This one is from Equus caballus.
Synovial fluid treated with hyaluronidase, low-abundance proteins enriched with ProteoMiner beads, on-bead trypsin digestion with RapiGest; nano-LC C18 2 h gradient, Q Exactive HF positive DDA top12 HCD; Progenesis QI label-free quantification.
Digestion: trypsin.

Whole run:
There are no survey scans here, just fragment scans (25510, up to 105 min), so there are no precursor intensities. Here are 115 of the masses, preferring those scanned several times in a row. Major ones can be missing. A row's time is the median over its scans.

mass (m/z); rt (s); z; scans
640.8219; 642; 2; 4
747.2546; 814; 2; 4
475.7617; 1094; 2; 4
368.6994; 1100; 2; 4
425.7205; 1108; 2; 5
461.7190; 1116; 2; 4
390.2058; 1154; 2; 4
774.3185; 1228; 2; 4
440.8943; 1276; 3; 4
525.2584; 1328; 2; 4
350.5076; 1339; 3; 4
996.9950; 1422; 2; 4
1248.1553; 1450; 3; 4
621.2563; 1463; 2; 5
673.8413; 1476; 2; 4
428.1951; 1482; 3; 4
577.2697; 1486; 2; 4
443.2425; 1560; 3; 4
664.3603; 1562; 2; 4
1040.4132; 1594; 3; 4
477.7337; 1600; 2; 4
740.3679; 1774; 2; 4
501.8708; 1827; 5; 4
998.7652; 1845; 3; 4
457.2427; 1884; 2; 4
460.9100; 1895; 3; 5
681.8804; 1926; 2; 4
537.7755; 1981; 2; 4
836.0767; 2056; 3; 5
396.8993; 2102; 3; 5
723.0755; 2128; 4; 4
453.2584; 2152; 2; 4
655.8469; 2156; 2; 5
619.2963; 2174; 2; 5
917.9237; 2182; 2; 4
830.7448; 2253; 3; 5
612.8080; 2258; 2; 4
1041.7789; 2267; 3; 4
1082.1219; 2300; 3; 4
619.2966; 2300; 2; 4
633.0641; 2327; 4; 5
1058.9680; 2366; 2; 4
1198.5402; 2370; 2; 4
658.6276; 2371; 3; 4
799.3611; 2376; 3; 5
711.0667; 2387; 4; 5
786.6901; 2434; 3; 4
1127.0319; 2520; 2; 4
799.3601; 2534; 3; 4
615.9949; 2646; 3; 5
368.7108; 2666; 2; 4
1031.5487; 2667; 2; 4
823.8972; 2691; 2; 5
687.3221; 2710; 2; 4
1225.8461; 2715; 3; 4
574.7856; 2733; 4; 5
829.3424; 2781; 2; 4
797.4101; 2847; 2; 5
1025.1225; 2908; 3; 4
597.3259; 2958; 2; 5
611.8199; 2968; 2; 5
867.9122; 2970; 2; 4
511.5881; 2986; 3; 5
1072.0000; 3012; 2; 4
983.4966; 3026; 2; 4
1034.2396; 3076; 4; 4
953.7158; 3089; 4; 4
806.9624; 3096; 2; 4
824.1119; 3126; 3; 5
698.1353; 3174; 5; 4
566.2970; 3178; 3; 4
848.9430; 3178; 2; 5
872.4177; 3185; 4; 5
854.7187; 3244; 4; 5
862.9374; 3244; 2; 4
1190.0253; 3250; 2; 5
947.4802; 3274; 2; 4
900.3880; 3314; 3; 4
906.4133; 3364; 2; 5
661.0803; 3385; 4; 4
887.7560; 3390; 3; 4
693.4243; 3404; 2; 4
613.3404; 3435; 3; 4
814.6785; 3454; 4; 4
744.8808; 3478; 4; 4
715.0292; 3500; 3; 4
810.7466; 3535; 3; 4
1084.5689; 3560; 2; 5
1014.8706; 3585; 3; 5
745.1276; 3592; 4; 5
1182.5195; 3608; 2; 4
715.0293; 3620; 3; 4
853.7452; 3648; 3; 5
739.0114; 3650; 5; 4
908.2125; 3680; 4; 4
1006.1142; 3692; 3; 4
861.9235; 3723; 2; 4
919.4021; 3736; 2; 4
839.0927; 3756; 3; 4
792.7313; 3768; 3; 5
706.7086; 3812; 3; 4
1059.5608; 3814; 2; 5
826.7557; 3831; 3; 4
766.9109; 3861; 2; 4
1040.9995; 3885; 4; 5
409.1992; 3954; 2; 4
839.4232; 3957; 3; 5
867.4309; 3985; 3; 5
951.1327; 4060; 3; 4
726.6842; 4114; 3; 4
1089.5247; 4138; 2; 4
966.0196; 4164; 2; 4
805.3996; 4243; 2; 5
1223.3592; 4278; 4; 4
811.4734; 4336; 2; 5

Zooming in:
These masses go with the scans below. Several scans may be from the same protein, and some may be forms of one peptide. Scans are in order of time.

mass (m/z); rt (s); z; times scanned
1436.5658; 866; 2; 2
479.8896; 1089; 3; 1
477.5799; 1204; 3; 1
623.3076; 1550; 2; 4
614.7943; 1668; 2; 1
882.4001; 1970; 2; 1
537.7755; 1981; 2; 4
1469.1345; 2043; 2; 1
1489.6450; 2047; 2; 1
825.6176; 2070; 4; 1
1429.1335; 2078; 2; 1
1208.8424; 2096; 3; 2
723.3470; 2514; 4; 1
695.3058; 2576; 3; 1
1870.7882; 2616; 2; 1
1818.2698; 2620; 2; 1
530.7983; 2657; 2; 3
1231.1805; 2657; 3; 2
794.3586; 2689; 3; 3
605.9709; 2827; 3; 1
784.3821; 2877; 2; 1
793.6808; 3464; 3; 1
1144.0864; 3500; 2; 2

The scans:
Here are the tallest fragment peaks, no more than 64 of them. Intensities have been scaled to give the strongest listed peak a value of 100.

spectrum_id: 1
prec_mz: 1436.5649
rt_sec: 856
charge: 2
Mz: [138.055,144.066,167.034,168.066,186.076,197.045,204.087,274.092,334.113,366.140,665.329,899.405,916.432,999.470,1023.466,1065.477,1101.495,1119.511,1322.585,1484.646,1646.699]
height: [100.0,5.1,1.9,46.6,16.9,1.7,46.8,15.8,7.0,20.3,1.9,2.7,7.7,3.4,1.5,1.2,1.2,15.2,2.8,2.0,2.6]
Peak annotations: no assignments
Assignment: no peptide assigned

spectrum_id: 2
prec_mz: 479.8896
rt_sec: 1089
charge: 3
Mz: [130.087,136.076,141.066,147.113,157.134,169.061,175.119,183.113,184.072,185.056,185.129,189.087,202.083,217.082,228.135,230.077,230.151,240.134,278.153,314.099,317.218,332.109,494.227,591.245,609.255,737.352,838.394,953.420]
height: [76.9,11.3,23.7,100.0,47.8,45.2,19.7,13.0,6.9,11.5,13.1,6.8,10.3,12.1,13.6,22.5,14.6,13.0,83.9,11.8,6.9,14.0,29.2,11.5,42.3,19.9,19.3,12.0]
Peak annotations: 147.113 (y1), 278.153 (y2), 494.227 (y4), 609.255 (y5), 737.352 (y6), 838.394 (y7), 953.420 (y8), 130.087 (y1-NH3), 591.245 (y5-H2O), 169.061 (b2-H2O), 157.134 (int. AL-CO), 185.129 (int. AL), 189.087 (int. DT-CO), 202.083 (int. ND-CO), 217.082 (int. DT), 228.135 (int. LN), 230.077 (int. ND), 230.151 (int. TK), 314.099 (int. DSE-H2O), 332.109 (int. DSE)
Assignment: EGALNDTKDSEMK [99%]

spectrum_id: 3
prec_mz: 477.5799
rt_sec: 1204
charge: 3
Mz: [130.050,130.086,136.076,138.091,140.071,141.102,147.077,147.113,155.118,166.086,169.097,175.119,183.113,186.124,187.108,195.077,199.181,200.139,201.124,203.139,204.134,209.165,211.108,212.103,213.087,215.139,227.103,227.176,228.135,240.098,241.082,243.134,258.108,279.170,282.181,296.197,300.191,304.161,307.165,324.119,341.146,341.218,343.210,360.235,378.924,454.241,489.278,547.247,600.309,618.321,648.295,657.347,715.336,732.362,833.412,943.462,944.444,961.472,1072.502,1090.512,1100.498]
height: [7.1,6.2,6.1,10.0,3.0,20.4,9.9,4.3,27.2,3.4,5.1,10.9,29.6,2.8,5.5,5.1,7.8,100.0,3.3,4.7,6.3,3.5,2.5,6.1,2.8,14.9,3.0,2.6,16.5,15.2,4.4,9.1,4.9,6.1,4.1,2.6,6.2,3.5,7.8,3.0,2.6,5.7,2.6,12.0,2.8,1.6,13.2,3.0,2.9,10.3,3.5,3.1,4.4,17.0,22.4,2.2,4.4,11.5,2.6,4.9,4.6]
Peak annotations: 204.134 (y1), 360.235 (y2), 489.278 (y3), 618.321 (y4), 732.362 (y5), 833.412 (y6), 961.472 (y7), 1090.512 (y8), 228.135 (b2), 341.218 (b3), 186.124 (y1-H2O), 187.108 (y1-NH3), 343.210 (y2-NH3), 600.309 (y4-H2O), 715.336 (y5-NH3), 943.462 (y7-H2O), 944.444 (y7-NH3), 1072.502 (y8-H2O), 211.108 (b2-NH3), 200.139 (a2), 199.181 (int. LI-CO), 215.139 (int. IE-CO), 227.176 (int. LI), 240.098 (int. EQ-H2O), 243.134 (int. IE), 258.108 (int. EQ)
Assignment: NLIEQTNEERK(+57.02) [70%]

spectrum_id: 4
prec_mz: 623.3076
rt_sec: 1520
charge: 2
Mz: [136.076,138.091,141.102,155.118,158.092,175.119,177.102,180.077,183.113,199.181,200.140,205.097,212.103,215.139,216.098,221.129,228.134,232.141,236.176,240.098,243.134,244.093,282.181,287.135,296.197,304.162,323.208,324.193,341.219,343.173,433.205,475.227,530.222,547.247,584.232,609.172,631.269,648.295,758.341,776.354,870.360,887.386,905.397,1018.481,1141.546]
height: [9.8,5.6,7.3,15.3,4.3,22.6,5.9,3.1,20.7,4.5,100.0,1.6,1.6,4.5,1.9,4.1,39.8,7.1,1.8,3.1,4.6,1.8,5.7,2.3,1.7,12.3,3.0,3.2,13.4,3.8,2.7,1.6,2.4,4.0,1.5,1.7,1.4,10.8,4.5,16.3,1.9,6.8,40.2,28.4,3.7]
Peak annotations: 175.119 (y1), 304.162 (y2), 433.205 (y3), 547.247 (y4), 648.295 (y5), 776.354 (y6), 905.397 (y7), 1018.481 (y8), 228.134 (b2), 341.219 (b3), 158.092 (y1-NH3), 287.135 (y2-NH3), 530.222 (y4-NH3), 631.269 (y5-NH3), 758.341 (y6-H2O), 887.386 (y7-H2O), 323.208 (b3-H2O), 324.193 (b3-NH3), 200.140 (a2), 215.139 (int. IE-CO), 216.098 (int. TN), 243.134 (int. IE), 244.093 (int. NE)
Assignment: NLIEQTNEER [99%]

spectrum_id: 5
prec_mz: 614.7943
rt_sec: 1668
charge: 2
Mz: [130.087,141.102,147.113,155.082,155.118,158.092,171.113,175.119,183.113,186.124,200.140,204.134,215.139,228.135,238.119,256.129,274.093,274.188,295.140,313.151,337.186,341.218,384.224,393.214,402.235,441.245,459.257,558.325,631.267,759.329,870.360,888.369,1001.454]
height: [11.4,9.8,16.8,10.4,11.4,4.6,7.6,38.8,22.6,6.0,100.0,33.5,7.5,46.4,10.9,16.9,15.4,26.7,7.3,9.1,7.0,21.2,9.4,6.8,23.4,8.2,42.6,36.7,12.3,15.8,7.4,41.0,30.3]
Relative to scan 4, this peptide measures about 17.03 Da lighter. The peaks in common include scan 4's b2, b3 and y1. Shifted by that mass: scan 4's y5 to 631.267, y6 to 759.329, y7 to 888.369, y8 to 1001.454.
Peak annotations: 175.119 (y1), 631.267 (y5), 759.329 (y6), 888.369 (y7), 1001.454 (y8), 228.135 (b2), 341.218 (b3), 158.092 (y1-NH3), 870.360 (y7-H2O), 200.140 (a2)
Assignment: NLIEQTN(-17.03)EER [65%]

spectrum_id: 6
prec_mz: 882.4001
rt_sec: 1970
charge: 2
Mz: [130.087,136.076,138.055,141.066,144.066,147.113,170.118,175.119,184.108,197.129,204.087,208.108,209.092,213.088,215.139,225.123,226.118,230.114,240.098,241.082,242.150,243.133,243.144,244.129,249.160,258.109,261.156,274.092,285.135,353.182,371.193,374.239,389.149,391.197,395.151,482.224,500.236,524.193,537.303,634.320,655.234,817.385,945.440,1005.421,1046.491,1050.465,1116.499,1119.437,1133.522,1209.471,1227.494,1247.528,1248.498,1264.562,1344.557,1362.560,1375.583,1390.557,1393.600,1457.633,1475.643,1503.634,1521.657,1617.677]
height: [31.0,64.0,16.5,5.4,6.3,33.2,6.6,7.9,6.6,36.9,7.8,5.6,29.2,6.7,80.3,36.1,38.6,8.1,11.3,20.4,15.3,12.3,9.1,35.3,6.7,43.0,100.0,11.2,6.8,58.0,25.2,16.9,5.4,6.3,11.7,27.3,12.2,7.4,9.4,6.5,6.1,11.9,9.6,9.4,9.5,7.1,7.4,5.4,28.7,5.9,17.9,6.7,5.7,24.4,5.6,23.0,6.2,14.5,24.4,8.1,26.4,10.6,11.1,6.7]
Peak annotations: no assignments
Assignment: no confident match

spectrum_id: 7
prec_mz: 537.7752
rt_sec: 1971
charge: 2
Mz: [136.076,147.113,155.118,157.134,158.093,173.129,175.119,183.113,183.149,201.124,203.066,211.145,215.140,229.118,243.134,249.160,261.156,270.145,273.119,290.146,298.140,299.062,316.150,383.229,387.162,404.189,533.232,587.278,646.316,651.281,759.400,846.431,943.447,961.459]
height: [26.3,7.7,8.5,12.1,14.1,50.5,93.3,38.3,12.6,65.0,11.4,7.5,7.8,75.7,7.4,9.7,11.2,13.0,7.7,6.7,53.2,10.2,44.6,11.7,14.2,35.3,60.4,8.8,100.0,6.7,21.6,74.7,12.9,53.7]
Peak annotations: 175.119 (y1), 290.146 (y2), 404.189 (y3), 533.232 (y4), 646.316 (y5), 759.400 (y6), 846.431 (y7), 961.459 (y8), 229.118 (b2), 316.150 (b3), 158.093 (y1-NH3), 273.119 (y2-NH3), 387.162 (y3-NH3), 943.447 (y8-H2O), 298.140 (b3-H2O), 201.124 (a2), 203.066 (int. DS), 215.140 (int. LE-CO), 243.134 (int. LE)
Assignment: IDSLLENDR [99%]

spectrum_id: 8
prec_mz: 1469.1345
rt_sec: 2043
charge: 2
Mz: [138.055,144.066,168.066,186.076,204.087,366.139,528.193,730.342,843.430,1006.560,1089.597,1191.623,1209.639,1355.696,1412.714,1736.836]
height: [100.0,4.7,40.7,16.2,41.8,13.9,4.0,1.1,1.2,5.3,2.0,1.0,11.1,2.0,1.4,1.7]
Peak annotations: no assignments
Assignment: none found

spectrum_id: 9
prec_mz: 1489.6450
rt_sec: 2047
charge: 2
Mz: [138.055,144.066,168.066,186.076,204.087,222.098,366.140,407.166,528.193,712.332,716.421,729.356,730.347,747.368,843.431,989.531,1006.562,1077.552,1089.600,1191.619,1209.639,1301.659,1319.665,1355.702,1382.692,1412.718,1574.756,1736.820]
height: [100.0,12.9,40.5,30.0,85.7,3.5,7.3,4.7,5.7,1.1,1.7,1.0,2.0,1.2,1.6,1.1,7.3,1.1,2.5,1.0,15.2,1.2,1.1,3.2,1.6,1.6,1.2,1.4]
Peak annotations: no assignments
Assignment: not identified

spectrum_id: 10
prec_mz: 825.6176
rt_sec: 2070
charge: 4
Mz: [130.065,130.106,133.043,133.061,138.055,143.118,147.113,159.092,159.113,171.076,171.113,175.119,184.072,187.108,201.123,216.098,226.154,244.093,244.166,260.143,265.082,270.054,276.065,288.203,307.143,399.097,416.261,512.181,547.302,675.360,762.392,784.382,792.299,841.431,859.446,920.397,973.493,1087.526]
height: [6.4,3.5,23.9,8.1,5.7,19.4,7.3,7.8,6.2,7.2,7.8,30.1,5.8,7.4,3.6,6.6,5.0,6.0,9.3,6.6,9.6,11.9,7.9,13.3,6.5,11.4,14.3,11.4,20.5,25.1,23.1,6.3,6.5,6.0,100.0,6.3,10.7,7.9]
Peak annotations: 175.119 (y1), 288.203 (y2), 416.261 (y3), 547.302 (y4), 675.360 (y5), 762.392 (y6), 859.446 (y7), 973.493 (y8), 1087.526 (y9), 260.143 (b2), 792.299 (b6), 920.397 (b7), 841.431 (y7-H2O), 159.113 (int. SV-CO), 187.108 (int. SV), 201.123 (int. LS), 216.098 (int. TN), 244.093 (int. DQ), 276.065 (int. DC(+57.02)), 133.043 (immonium C(cam))
Assignment: MKDQC(+57.02)EKC(+57.02)QEILSVDC(+57.02)STNNPSQMQLR [90%]

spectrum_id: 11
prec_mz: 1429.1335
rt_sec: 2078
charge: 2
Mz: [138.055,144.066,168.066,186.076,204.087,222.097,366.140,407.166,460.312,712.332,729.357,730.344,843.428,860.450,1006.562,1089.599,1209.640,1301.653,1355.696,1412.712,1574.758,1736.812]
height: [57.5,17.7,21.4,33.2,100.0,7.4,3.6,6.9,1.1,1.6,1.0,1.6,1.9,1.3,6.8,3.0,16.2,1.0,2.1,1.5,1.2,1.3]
Peak annotations: 460.312 (y4), 860.450 (b8), 729.357 (b7-H2O), 730.344 (b7-NH3), 843.428 (b8-NH3), 138.055 (HexNAc fragment), 144.066 (HexNAc fragment), 168.066 (HexNAc-2H2O), 186.076 (HexNAc-H2O), 204.087 (HexNAc), 366.140 (HexHexNAc), 1006.562 (Y0), 1209.640 (Y1), 1355.696 (Y1+Fuc), 1412.712 (Y2), 1574.758 (Y3), 1736.812 (Y4)
Assignment: MLN(+1850.69)TSSLLK [90%]

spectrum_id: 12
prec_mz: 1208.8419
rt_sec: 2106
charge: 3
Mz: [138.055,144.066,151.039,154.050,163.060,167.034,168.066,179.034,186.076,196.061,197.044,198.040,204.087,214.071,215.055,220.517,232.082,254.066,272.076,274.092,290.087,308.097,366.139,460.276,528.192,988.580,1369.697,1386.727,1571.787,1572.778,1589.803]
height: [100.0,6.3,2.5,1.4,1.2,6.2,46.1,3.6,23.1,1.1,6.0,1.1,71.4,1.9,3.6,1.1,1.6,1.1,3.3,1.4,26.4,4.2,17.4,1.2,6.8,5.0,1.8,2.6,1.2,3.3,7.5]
Peak annotations: no assignments
Assignment: no confident match

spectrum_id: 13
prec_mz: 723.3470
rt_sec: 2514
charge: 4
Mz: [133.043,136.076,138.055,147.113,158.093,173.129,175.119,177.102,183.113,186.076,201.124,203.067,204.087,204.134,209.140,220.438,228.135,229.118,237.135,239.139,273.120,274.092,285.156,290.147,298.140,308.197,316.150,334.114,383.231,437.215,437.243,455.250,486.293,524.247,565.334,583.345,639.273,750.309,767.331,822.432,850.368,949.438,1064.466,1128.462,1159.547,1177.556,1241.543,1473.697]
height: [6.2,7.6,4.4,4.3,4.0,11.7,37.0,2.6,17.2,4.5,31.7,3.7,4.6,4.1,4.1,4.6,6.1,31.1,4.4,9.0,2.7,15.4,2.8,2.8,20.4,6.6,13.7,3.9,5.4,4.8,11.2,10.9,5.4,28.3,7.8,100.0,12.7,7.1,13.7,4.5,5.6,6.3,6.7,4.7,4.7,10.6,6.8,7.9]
Against scan 7, this peptide measures about 1815.82 Da heavier. Recurring here: scan 7's b2, b3, y1 and y2.
Peak annotations: 175.119 (y1), 290.147 (y2), 437.215 (y3), 524.247 (y4), 639.273 (y5), 767.331 (y6), 1128.462 (y9), 1241.543 (y10), 229.118 (b2), 316.150 (b3), 158.093 (y1-NH3), 273.120 (y2-NH3), 750.309 (y6-NH3), 850.368 (y7-CH4SO), 949.438 (y8-CH4SO), 1064.466 (y9-CH4SO), 1177.556 (y10-CH4SO), 298.140 (b3-H2O), 201.124 (a2), 203.067 (int. DS), 209.140 (int. HV-CO), 237.135 (int. HV)
Assignment: IDSLLENDRQQTHVLDVM(+15.99)QDSFDR [90%]

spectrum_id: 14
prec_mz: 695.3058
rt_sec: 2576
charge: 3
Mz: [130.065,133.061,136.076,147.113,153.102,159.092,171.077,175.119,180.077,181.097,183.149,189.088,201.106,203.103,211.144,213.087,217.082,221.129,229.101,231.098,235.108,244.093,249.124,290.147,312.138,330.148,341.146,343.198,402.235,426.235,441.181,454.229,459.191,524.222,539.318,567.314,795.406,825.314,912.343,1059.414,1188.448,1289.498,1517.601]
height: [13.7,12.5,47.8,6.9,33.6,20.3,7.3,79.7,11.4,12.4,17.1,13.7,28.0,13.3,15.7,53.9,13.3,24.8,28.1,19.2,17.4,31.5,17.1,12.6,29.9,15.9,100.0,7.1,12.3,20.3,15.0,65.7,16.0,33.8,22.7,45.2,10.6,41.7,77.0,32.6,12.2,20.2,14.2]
Peak annotations: 175.119 (y1), 290.147 (y2), 524.222 (y4), 825.314 (y7), 912.343 (y8), 1059.414 (y9), 1188.448 (y10), 1289.498 (y11), 1517.601 (y13), 211.144 (b2), 454.229 (b4), 567.314 (b5), 795.406 (b7), 183.149 (a2), 426.235 (a4), 539.318 (a5), 189.088 (int. SE-CO), 201.106 (int. PM-CO), 203.103 (int. TE-CO), 213.087 (int. PD), 217.082 (int. SE), 229.101 (int. PM), 231.098 (int. TE), 235.108 (int. FS), 244.093 (int. DQ), 312.138 (int. PMT-H2O), 330.148 (int. PMT), 341.146 (int. PDQ), 459.191 (int. PMTE)
Assignment: LPDQLPMTEFSEGDN(-17.03)HDR [70%]

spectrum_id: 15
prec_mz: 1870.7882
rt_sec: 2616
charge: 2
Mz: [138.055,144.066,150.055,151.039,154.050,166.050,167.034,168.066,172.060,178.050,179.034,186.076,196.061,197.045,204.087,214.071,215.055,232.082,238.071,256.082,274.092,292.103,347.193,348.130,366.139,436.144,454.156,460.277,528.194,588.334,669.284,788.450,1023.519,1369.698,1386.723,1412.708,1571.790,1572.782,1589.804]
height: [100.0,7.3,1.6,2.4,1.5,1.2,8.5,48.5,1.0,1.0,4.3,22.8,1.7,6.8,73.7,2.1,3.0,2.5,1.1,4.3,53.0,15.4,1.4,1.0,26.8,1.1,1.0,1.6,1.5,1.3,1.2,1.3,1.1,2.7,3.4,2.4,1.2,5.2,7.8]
Peak annotations: 347.193 (y3), 460.277 (y4), 588.334 (y5), 788.450 (y7), 669.284 (b6-NH3), 1023.519 (b9-NH3), 138.055 (HexNAc fragment), 144.066 (HexNAc fragment), 168.066 (HexNAc-2H2O), 186.076 (HexNAc-H2O), 204.087 (HexNAc), 366.139 (HexHexNAc), 528.194 (Hex2HexNAc), 1386.723 (Y0), 1589.804 (Y1)
Assignment: QELNNSLQLAEK with an N-glycan of about 2353 Da, composition not settled, taking the precursor as the M+1 isotope peak [90%]

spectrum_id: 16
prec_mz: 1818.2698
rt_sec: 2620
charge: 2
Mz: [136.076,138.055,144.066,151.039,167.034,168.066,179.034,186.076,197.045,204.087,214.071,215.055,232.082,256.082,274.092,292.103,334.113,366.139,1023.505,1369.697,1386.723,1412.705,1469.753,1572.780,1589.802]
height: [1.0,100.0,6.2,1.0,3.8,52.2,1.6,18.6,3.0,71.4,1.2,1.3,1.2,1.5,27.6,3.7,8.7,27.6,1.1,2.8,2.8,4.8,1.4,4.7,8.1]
Peak annotations: no assignments
Assignment: no reliable match

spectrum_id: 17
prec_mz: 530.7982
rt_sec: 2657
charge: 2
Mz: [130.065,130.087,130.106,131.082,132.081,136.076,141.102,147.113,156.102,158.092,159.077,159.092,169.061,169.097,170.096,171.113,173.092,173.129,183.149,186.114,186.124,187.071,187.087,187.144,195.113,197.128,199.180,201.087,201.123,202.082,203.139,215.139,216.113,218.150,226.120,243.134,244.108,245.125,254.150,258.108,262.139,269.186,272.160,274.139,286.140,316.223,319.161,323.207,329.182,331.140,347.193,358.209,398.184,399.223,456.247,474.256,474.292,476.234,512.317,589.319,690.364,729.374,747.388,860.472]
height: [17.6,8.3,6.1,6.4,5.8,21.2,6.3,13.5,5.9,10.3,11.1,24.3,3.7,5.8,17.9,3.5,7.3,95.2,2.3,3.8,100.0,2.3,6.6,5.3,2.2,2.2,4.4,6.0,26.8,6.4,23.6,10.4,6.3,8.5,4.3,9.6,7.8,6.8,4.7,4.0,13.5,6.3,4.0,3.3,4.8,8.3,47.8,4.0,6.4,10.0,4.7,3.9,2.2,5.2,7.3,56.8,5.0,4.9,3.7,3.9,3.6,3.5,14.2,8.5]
Peak annotations: 147.113 (y1), 218.150 (y2), 347.193 (y3), 476.234 (y4), 589.319 (y5), 690.364 (y6), 747.388 (y7), 860.472 (y8), 201.123 (b2), 130.087 (y1-NH3), 329.182 (y3-H2O), 729.374 (y7-H2O), 173.129 (a2), 254.150 (int. LGT-H2O), 272.160 (int. LGT)
Assignment: SLLGTLEEAK [99%]

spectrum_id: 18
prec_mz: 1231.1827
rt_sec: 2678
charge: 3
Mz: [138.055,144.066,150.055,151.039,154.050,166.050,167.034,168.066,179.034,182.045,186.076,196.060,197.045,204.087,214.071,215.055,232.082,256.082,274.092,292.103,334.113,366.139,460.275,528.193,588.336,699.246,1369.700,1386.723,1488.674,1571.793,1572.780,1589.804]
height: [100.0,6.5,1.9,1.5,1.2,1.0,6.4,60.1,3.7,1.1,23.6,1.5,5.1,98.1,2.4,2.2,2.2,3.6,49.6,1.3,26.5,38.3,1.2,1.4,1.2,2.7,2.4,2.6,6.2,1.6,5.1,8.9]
Peak annotations: no assignments
Assignment: unidentified

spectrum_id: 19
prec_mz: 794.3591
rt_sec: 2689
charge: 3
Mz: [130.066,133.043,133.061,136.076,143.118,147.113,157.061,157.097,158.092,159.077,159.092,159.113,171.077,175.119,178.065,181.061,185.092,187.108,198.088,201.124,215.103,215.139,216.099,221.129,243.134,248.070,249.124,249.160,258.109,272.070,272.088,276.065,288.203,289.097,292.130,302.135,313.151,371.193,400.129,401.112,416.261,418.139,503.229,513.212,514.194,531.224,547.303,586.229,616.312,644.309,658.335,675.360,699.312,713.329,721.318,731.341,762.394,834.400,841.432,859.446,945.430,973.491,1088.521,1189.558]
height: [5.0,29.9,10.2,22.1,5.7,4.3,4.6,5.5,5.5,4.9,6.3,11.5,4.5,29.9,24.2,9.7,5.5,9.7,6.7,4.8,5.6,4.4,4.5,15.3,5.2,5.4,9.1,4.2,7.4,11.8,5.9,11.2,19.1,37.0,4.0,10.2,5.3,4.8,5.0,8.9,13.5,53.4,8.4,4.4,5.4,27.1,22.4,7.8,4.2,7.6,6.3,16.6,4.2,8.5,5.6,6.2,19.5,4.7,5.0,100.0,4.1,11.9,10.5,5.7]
Against scan 10, the neutral mass is about 918.39 Da lighter. Recurring here: that scan's y1, y2, y3, y4, y5, y6, y7 and y8.
Peak annotations: 175.119 (y1), 288.203 (y2), 416.261 (y3), 547.303 (y4), 675.360 (y5), 762.394 (y6), 859.446 (y7), 973.491 (y8), 1088.521 (y9), 1189.558 (y10), 289.097 (b2), 418.139 (b3), 531.224 (b4), 644.309 (b5), 731.341 (b6), 945.430 (b8), 158.092 (y1-NH3), 658.335 (y5-NH3), 841.432 (y7-H2O), 272.070 (b2-NH3), 400.129 (b3-H2O), 401.112 (b3-NH3), 513.212 (b4-H2O), 514.194 (b4-NH3), 713.329 (b6-H2O), 133.043 (a1), 503.229 (a4), 616.312 (a5), 157.097 (int. PS-CO), 159.113 (int. SV-CO), 185.092 (int. PS), 187.108 (int. SV), 198.088 (int. SQ-H2O), 201.124 (int. LS), 215.103 (int. VD), 215.139 (int. EI-CO), 216.099 (int. SQ), 243.134 (int. EI), 248.070 (int. C(+57.02)S), 258.109 (int. QE), 276.065 (int. DC(+57.02)), 302.135 (int. SVD), 313.151 (int. PSQ), 371.193 (int. QEI)
Assignment: C(+57.02)QEILSVDC(+57.02)STN(+0.98)NPSQMQLR [90%] / C(+57.02)QEILSVDC(+57.02)STNN(+0.98)PSQMQLR [5%]
The site of the modification is ambiguous.

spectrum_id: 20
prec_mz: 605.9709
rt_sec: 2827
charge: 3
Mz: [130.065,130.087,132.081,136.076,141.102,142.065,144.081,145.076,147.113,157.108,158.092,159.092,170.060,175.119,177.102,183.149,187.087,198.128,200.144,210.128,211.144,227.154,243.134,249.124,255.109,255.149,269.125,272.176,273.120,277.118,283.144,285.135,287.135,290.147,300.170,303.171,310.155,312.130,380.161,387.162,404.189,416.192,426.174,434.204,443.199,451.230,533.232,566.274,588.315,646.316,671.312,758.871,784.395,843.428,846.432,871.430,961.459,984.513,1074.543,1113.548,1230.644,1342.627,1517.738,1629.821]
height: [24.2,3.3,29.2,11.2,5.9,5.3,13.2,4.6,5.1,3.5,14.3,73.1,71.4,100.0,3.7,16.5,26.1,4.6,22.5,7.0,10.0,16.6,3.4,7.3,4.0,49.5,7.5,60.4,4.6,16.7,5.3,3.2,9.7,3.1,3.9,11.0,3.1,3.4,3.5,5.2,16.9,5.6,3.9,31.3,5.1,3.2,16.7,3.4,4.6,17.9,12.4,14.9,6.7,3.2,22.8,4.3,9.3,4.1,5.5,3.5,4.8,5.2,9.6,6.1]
Relative to scan 7, this peptide measures about 741.36 Da heavier. Recurring here: scan 7's y1, y2, y3, y4, y5, y7 and y8.
Peak annotations: 175.119 (y1), 290.147 (y2), 404.189 (y3), 533.232 (y4), 646.316 (y5), 846.432 (y7), 961.459 (y8), 1074.543 (y9), 1230.644 (y10), 758.871 (y13++), 1629.821 (y14), 300.170 (b2), 157.108 (y1-H2O), 158.092 (y1-NH3), 273.120 (y2-NH3), 387.162 (y3-NH3), 272.176 (a2), 243.134 (int. LE), 443.199 (int. NGDR), 159.092 (immonium W)
Assignment: WINGDRIDSLLENDR [99%]

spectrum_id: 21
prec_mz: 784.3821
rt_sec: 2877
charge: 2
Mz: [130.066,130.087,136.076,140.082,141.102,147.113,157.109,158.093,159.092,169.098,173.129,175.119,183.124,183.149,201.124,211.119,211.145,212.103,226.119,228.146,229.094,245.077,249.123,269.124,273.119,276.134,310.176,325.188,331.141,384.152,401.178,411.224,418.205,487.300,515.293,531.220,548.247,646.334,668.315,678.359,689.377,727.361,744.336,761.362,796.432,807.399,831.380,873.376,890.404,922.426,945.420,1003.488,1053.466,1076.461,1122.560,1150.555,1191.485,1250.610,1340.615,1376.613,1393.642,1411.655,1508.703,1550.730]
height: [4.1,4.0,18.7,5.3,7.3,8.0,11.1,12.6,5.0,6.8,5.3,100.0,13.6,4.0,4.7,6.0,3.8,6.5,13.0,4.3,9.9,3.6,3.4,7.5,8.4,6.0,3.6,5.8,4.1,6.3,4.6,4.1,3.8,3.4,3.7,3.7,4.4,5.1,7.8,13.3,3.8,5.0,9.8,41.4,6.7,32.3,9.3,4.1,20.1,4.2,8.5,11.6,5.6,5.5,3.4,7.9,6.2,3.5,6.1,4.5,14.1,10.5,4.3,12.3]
Peak annotations: 175.119 (y1), 418.205 (y3), 678.359 (y5), 807.399 (y6), 922.426 (y7), 1053.466 (y8), 1340.615 (y11), 1411.655 (y12), 228.146 (b2), 515.293 (b5), 646.334 (b6), 761.362 (b7), 890.404 (b8), 1003.488 (b9), 1150.555 (b10), 1393.642 (b12), 157.109 (y1-H2O), 158.093 (y1-NH3), 273.119 (y2-NH3), 401.178 (y3-NH3), 548.247 (y4-NH3), 211.119 (b2-NH3), 744.336 (b7-NH3), 873.376 (b8-NH3), 1376.613 (b12-NH3), 487.300 (a5), 1122.560 (a10), 173.129 (int. SI-CO), 201.124 (int. SI), 245.077 (int. DE), 276.134 (int. FQ)
Assignment: RASSIMDELFQDR [99%]

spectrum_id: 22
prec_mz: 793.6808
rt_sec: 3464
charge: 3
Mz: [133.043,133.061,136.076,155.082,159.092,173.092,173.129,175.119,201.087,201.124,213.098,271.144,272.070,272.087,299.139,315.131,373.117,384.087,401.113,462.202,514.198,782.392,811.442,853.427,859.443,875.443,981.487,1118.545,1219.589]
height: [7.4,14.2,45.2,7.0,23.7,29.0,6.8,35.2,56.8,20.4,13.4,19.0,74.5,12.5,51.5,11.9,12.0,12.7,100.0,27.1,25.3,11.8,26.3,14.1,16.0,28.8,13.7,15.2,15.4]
Peak annotations: 175.119 (y1), 875.443 (y7), 272.070 (b2), 401.113 (b3), 514.198 (b4), 811.442 (y7-CH4SO), 384.087 (b3-NH3), 373.117 (a3), 133.043 (immonium C(cam))
Assignment: C(+39.99)QEILSVDC(+57.02)STNNPSQM(+15.99)QLR [35%] / C(+39.99)QEILSVDC(+57.02)STNNP(+15.99)SQMQLR [5%]
The site of the modification is ambiguous.

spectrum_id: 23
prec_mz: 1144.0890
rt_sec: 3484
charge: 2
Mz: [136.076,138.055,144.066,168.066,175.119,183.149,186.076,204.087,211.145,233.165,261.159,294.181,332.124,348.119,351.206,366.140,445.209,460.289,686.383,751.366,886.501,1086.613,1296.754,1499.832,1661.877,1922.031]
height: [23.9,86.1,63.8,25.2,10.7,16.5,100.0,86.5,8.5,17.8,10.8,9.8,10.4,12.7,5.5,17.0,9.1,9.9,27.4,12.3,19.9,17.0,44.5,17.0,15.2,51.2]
Peak annotations: 175.119 (y1), 460.289 (y4), 686.383 (y6), 886.501 (y8), 1086.613 (y10), 1296.754 (y12), 1661.877 (y15), 261.159 (b2), 445.209 (b4-H2O), 233.165 (a2), 138.055 (HexNAc fragment), 144.066 (HexNAc fragment), 168.066 (HexNAc-2H2O), 186.076 (HexNAc-H2O), 204.087 (HexNAc), 366.140 (HexHexNAc), 1922.031 (Y0), 183.149 (int. PI-CO), 211.145 (int. PI), 136.076 (immonium Y)
Assignment: LFDSYPITVTVPEVVSR with O-linked sugar of composition HexNAc1Hex1 (+365.132 Da); the site is not settled [90%]

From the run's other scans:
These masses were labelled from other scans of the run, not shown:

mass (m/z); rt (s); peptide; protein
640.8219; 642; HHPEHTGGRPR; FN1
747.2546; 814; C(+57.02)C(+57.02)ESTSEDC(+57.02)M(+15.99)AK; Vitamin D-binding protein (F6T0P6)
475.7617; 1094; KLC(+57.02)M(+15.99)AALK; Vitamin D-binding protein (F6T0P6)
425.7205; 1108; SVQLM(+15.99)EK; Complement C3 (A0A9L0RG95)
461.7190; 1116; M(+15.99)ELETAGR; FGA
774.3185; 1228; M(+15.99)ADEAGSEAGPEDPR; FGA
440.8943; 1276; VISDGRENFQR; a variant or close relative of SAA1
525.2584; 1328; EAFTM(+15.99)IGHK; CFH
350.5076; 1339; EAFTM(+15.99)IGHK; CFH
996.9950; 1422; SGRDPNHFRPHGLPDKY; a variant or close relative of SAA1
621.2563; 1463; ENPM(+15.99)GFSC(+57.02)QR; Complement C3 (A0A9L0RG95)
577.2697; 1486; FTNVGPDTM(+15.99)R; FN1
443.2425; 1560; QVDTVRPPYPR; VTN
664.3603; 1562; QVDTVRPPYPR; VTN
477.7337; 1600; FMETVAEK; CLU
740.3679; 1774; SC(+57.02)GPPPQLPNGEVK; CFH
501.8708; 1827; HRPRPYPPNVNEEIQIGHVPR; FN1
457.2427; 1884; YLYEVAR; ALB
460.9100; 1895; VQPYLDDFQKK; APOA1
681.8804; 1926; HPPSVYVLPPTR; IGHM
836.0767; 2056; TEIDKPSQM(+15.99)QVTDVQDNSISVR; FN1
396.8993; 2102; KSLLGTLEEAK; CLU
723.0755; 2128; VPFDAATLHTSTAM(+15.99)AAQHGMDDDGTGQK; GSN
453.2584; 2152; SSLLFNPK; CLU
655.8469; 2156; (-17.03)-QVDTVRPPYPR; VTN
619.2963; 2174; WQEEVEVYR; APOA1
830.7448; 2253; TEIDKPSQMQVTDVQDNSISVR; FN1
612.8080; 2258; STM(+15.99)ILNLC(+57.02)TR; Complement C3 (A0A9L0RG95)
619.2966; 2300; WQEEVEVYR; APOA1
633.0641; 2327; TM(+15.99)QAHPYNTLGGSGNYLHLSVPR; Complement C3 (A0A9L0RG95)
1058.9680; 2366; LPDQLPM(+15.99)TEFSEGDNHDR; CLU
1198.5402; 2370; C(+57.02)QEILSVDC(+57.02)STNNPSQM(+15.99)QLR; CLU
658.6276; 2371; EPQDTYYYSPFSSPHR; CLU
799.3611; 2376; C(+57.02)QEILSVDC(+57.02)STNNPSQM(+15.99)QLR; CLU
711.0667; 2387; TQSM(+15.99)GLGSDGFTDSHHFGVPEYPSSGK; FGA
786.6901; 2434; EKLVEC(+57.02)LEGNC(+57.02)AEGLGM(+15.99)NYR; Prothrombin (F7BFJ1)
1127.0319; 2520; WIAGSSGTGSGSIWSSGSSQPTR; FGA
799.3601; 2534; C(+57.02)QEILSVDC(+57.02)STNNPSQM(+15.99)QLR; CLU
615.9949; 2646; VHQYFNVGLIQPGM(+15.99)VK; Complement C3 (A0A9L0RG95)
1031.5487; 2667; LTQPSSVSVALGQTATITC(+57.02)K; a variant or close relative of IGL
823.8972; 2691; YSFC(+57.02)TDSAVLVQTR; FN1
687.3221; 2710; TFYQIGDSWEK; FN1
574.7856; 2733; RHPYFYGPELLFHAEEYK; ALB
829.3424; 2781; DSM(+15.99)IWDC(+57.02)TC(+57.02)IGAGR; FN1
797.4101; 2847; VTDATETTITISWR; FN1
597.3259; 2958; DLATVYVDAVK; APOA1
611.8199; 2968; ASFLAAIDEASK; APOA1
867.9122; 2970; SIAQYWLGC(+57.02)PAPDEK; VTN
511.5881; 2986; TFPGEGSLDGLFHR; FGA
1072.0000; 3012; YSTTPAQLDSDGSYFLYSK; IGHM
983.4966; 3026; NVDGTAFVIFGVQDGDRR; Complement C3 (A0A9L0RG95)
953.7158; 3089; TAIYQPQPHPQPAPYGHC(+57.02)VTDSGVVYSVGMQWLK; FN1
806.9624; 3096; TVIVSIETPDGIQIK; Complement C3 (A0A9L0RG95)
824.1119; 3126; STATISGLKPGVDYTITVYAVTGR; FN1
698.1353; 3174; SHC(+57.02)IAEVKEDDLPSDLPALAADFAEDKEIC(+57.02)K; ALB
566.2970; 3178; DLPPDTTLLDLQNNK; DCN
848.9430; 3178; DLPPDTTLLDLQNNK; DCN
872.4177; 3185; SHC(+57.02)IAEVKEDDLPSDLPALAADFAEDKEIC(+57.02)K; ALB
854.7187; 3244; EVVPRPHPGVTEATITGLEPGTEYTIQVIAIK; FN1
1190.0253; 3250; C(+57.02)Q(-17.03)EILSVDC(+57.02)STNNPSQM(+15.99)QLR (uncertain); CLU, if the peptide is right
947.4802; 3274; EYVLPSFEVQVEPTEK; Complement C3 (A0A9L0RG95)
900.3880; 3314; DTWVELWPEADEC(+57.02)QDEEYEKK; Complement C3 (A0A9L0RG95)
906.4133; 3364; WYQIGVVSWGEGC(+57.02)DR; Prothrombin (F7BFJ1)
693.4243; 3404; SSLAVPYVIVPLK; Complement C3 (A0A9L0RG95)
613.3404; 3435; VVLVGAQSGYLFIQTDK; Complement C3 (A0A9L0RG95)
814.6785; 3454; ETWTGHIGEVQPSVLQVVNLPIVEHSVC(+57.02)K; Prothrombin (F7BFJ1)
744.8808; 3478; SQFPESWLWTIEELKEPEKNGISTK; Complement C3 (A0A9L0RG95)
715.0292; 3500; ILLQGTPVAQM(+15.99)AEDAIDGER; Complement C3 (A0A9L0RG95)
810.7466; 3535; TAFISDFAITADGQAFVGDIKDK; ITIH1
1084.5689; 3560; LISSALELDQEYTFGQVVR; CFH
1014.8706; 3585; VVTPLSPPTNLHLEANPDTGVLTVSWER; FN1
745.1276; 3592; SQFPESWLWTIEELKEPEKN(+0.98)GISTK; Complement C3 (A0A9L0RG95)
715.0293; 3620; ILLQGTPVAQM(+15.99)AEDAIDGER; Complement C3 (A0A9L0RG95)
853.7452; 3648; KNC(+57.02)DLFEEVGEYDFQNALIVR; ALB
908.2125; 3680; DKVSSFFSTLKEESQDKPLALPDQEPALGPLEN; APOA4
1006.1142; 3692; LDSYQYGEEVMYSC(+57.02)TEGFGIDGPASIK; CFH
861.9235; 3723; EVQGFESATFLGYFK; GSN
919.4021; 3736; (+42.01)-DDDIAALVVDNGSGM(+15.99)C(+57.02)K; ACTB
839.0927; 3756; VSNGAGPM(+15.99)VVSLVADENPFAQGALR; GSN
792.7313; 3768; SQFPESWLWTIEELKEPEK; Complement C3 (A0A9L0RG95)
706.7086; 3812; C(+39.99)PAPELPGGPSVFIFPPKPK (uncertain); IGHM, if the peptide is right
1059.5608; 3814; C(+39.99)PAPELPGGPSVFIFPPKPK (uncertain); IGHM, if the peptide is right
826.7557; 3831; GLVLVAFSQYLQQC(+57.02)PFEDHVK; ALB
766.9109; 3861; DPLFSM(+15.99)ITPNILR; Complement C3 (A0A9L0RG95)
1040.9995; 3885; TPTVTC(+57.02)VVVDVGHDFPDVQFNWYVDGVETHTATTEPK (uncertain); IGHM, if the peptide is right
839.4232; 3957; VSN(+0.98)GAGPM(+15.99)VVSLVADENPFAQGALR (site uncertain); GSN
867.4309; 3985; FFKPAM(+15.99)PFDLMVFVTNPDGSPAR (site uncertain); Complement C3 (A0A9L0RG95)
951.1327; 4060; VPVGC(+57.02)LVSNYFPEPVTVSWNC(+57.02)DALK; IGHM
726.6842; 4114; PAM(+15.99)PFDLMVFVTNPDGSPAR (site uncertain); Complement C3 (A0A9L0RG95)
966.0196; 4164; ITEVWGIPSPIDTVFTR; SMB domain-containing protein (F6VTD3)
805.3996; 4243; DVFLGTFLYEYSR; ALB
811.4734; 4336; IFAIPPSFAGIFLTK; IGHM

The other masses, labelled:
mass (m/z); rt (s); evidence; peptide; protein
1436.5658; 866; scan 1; unknown; -
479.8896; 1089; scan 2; EGALNDTKDSEMK; CLU
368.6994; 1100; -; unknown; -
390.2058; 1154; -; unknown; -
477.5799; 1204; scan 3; NLIEQTNEERK(+57.02) (uncertain); CLU, if the peptide is right
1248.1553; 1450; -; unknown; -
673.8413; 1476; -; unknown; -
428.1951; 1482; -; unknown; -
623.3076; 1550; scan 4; NLIEQTNEER; CLU
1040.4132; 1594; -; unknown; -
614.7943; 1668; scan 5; NLIEQTN(-17.03)EER (uncertain); CLU, if the peptide is right
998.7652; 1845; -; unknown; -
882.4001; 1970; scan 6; unknown; -
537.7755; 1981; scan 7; IDSLLENDR; CLU
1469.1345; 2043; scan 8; unknown; -
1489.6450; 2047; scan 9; unknown; -
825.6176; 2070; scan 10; MKDQC(+57.02)EKC(+57.02)QEILSVDC(+57.02)STNNPSQMQLR; CLU
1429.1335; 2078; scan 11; MLN(+1850.69)TSSLLK; CLU
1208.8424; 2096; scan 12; unknown; -
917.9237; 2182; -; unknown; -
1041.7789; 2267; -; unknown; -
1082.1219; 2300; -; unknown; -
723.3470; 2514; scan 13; IDSLLENDRQQTHVLDVM(+15.99)QDSFDR; CLU
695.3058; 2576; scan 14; LPDQLPMTEFSEGDN(-17.03)HDR (uncertain); CLU, if the peptide is right
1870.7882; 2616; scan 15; QELNNSLQLAEK carrying about 2353 Da of N-glycan of unsettled composition, taking the precursor as the M+1 isotope peak; CLU
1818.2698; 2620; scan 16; unknown; -
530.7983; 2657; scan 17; SLLGTLEEAK; CLU
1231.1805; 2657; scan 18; unknown; -
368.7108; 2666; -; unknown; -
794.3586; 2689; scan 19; C(+57.02)QEILSVDC(+57.02)STN(+0.98)NPSQMQLR (site uncertain); CLU
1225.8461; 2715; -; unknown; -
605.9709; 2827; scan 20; WINGDRIDSLLENDR; CLU
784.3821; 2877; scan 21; RASSIMDELFQDR; CLU
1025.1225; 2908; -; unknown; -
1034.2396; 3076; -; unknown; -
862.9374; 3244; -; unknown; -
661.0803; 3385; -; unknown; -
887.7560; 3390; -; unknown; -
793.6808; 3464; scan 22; C(+39.99)QEILSVDC(+57.02)STNNPSQM(+15.99)QLR (only a guess); CLU, if the peptide is right
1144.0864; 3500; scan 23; LFDSYPITVTVPEVVSR with O-linked sugar of composition HexNAc1Hex1 (+365.132 Da) (unlocalised); CLU
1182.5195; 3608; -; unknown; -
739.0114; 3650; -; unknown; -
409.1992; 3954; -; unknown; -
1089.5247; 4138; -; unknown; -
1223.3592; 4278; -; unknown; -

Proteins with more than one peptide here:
- Scans 2, 4, 7, 10, 11, 13, 15, 17, 19, 20, 21 and 23: 12 peptides of Clusterin (CLU, Q29482). These scans cover residues 57-66, 68-77, 81-93, 152-193, 298-336, 352-360 and 409-425 of its 449 residues. Scans 3, 5, 14 and 22 may belong here too.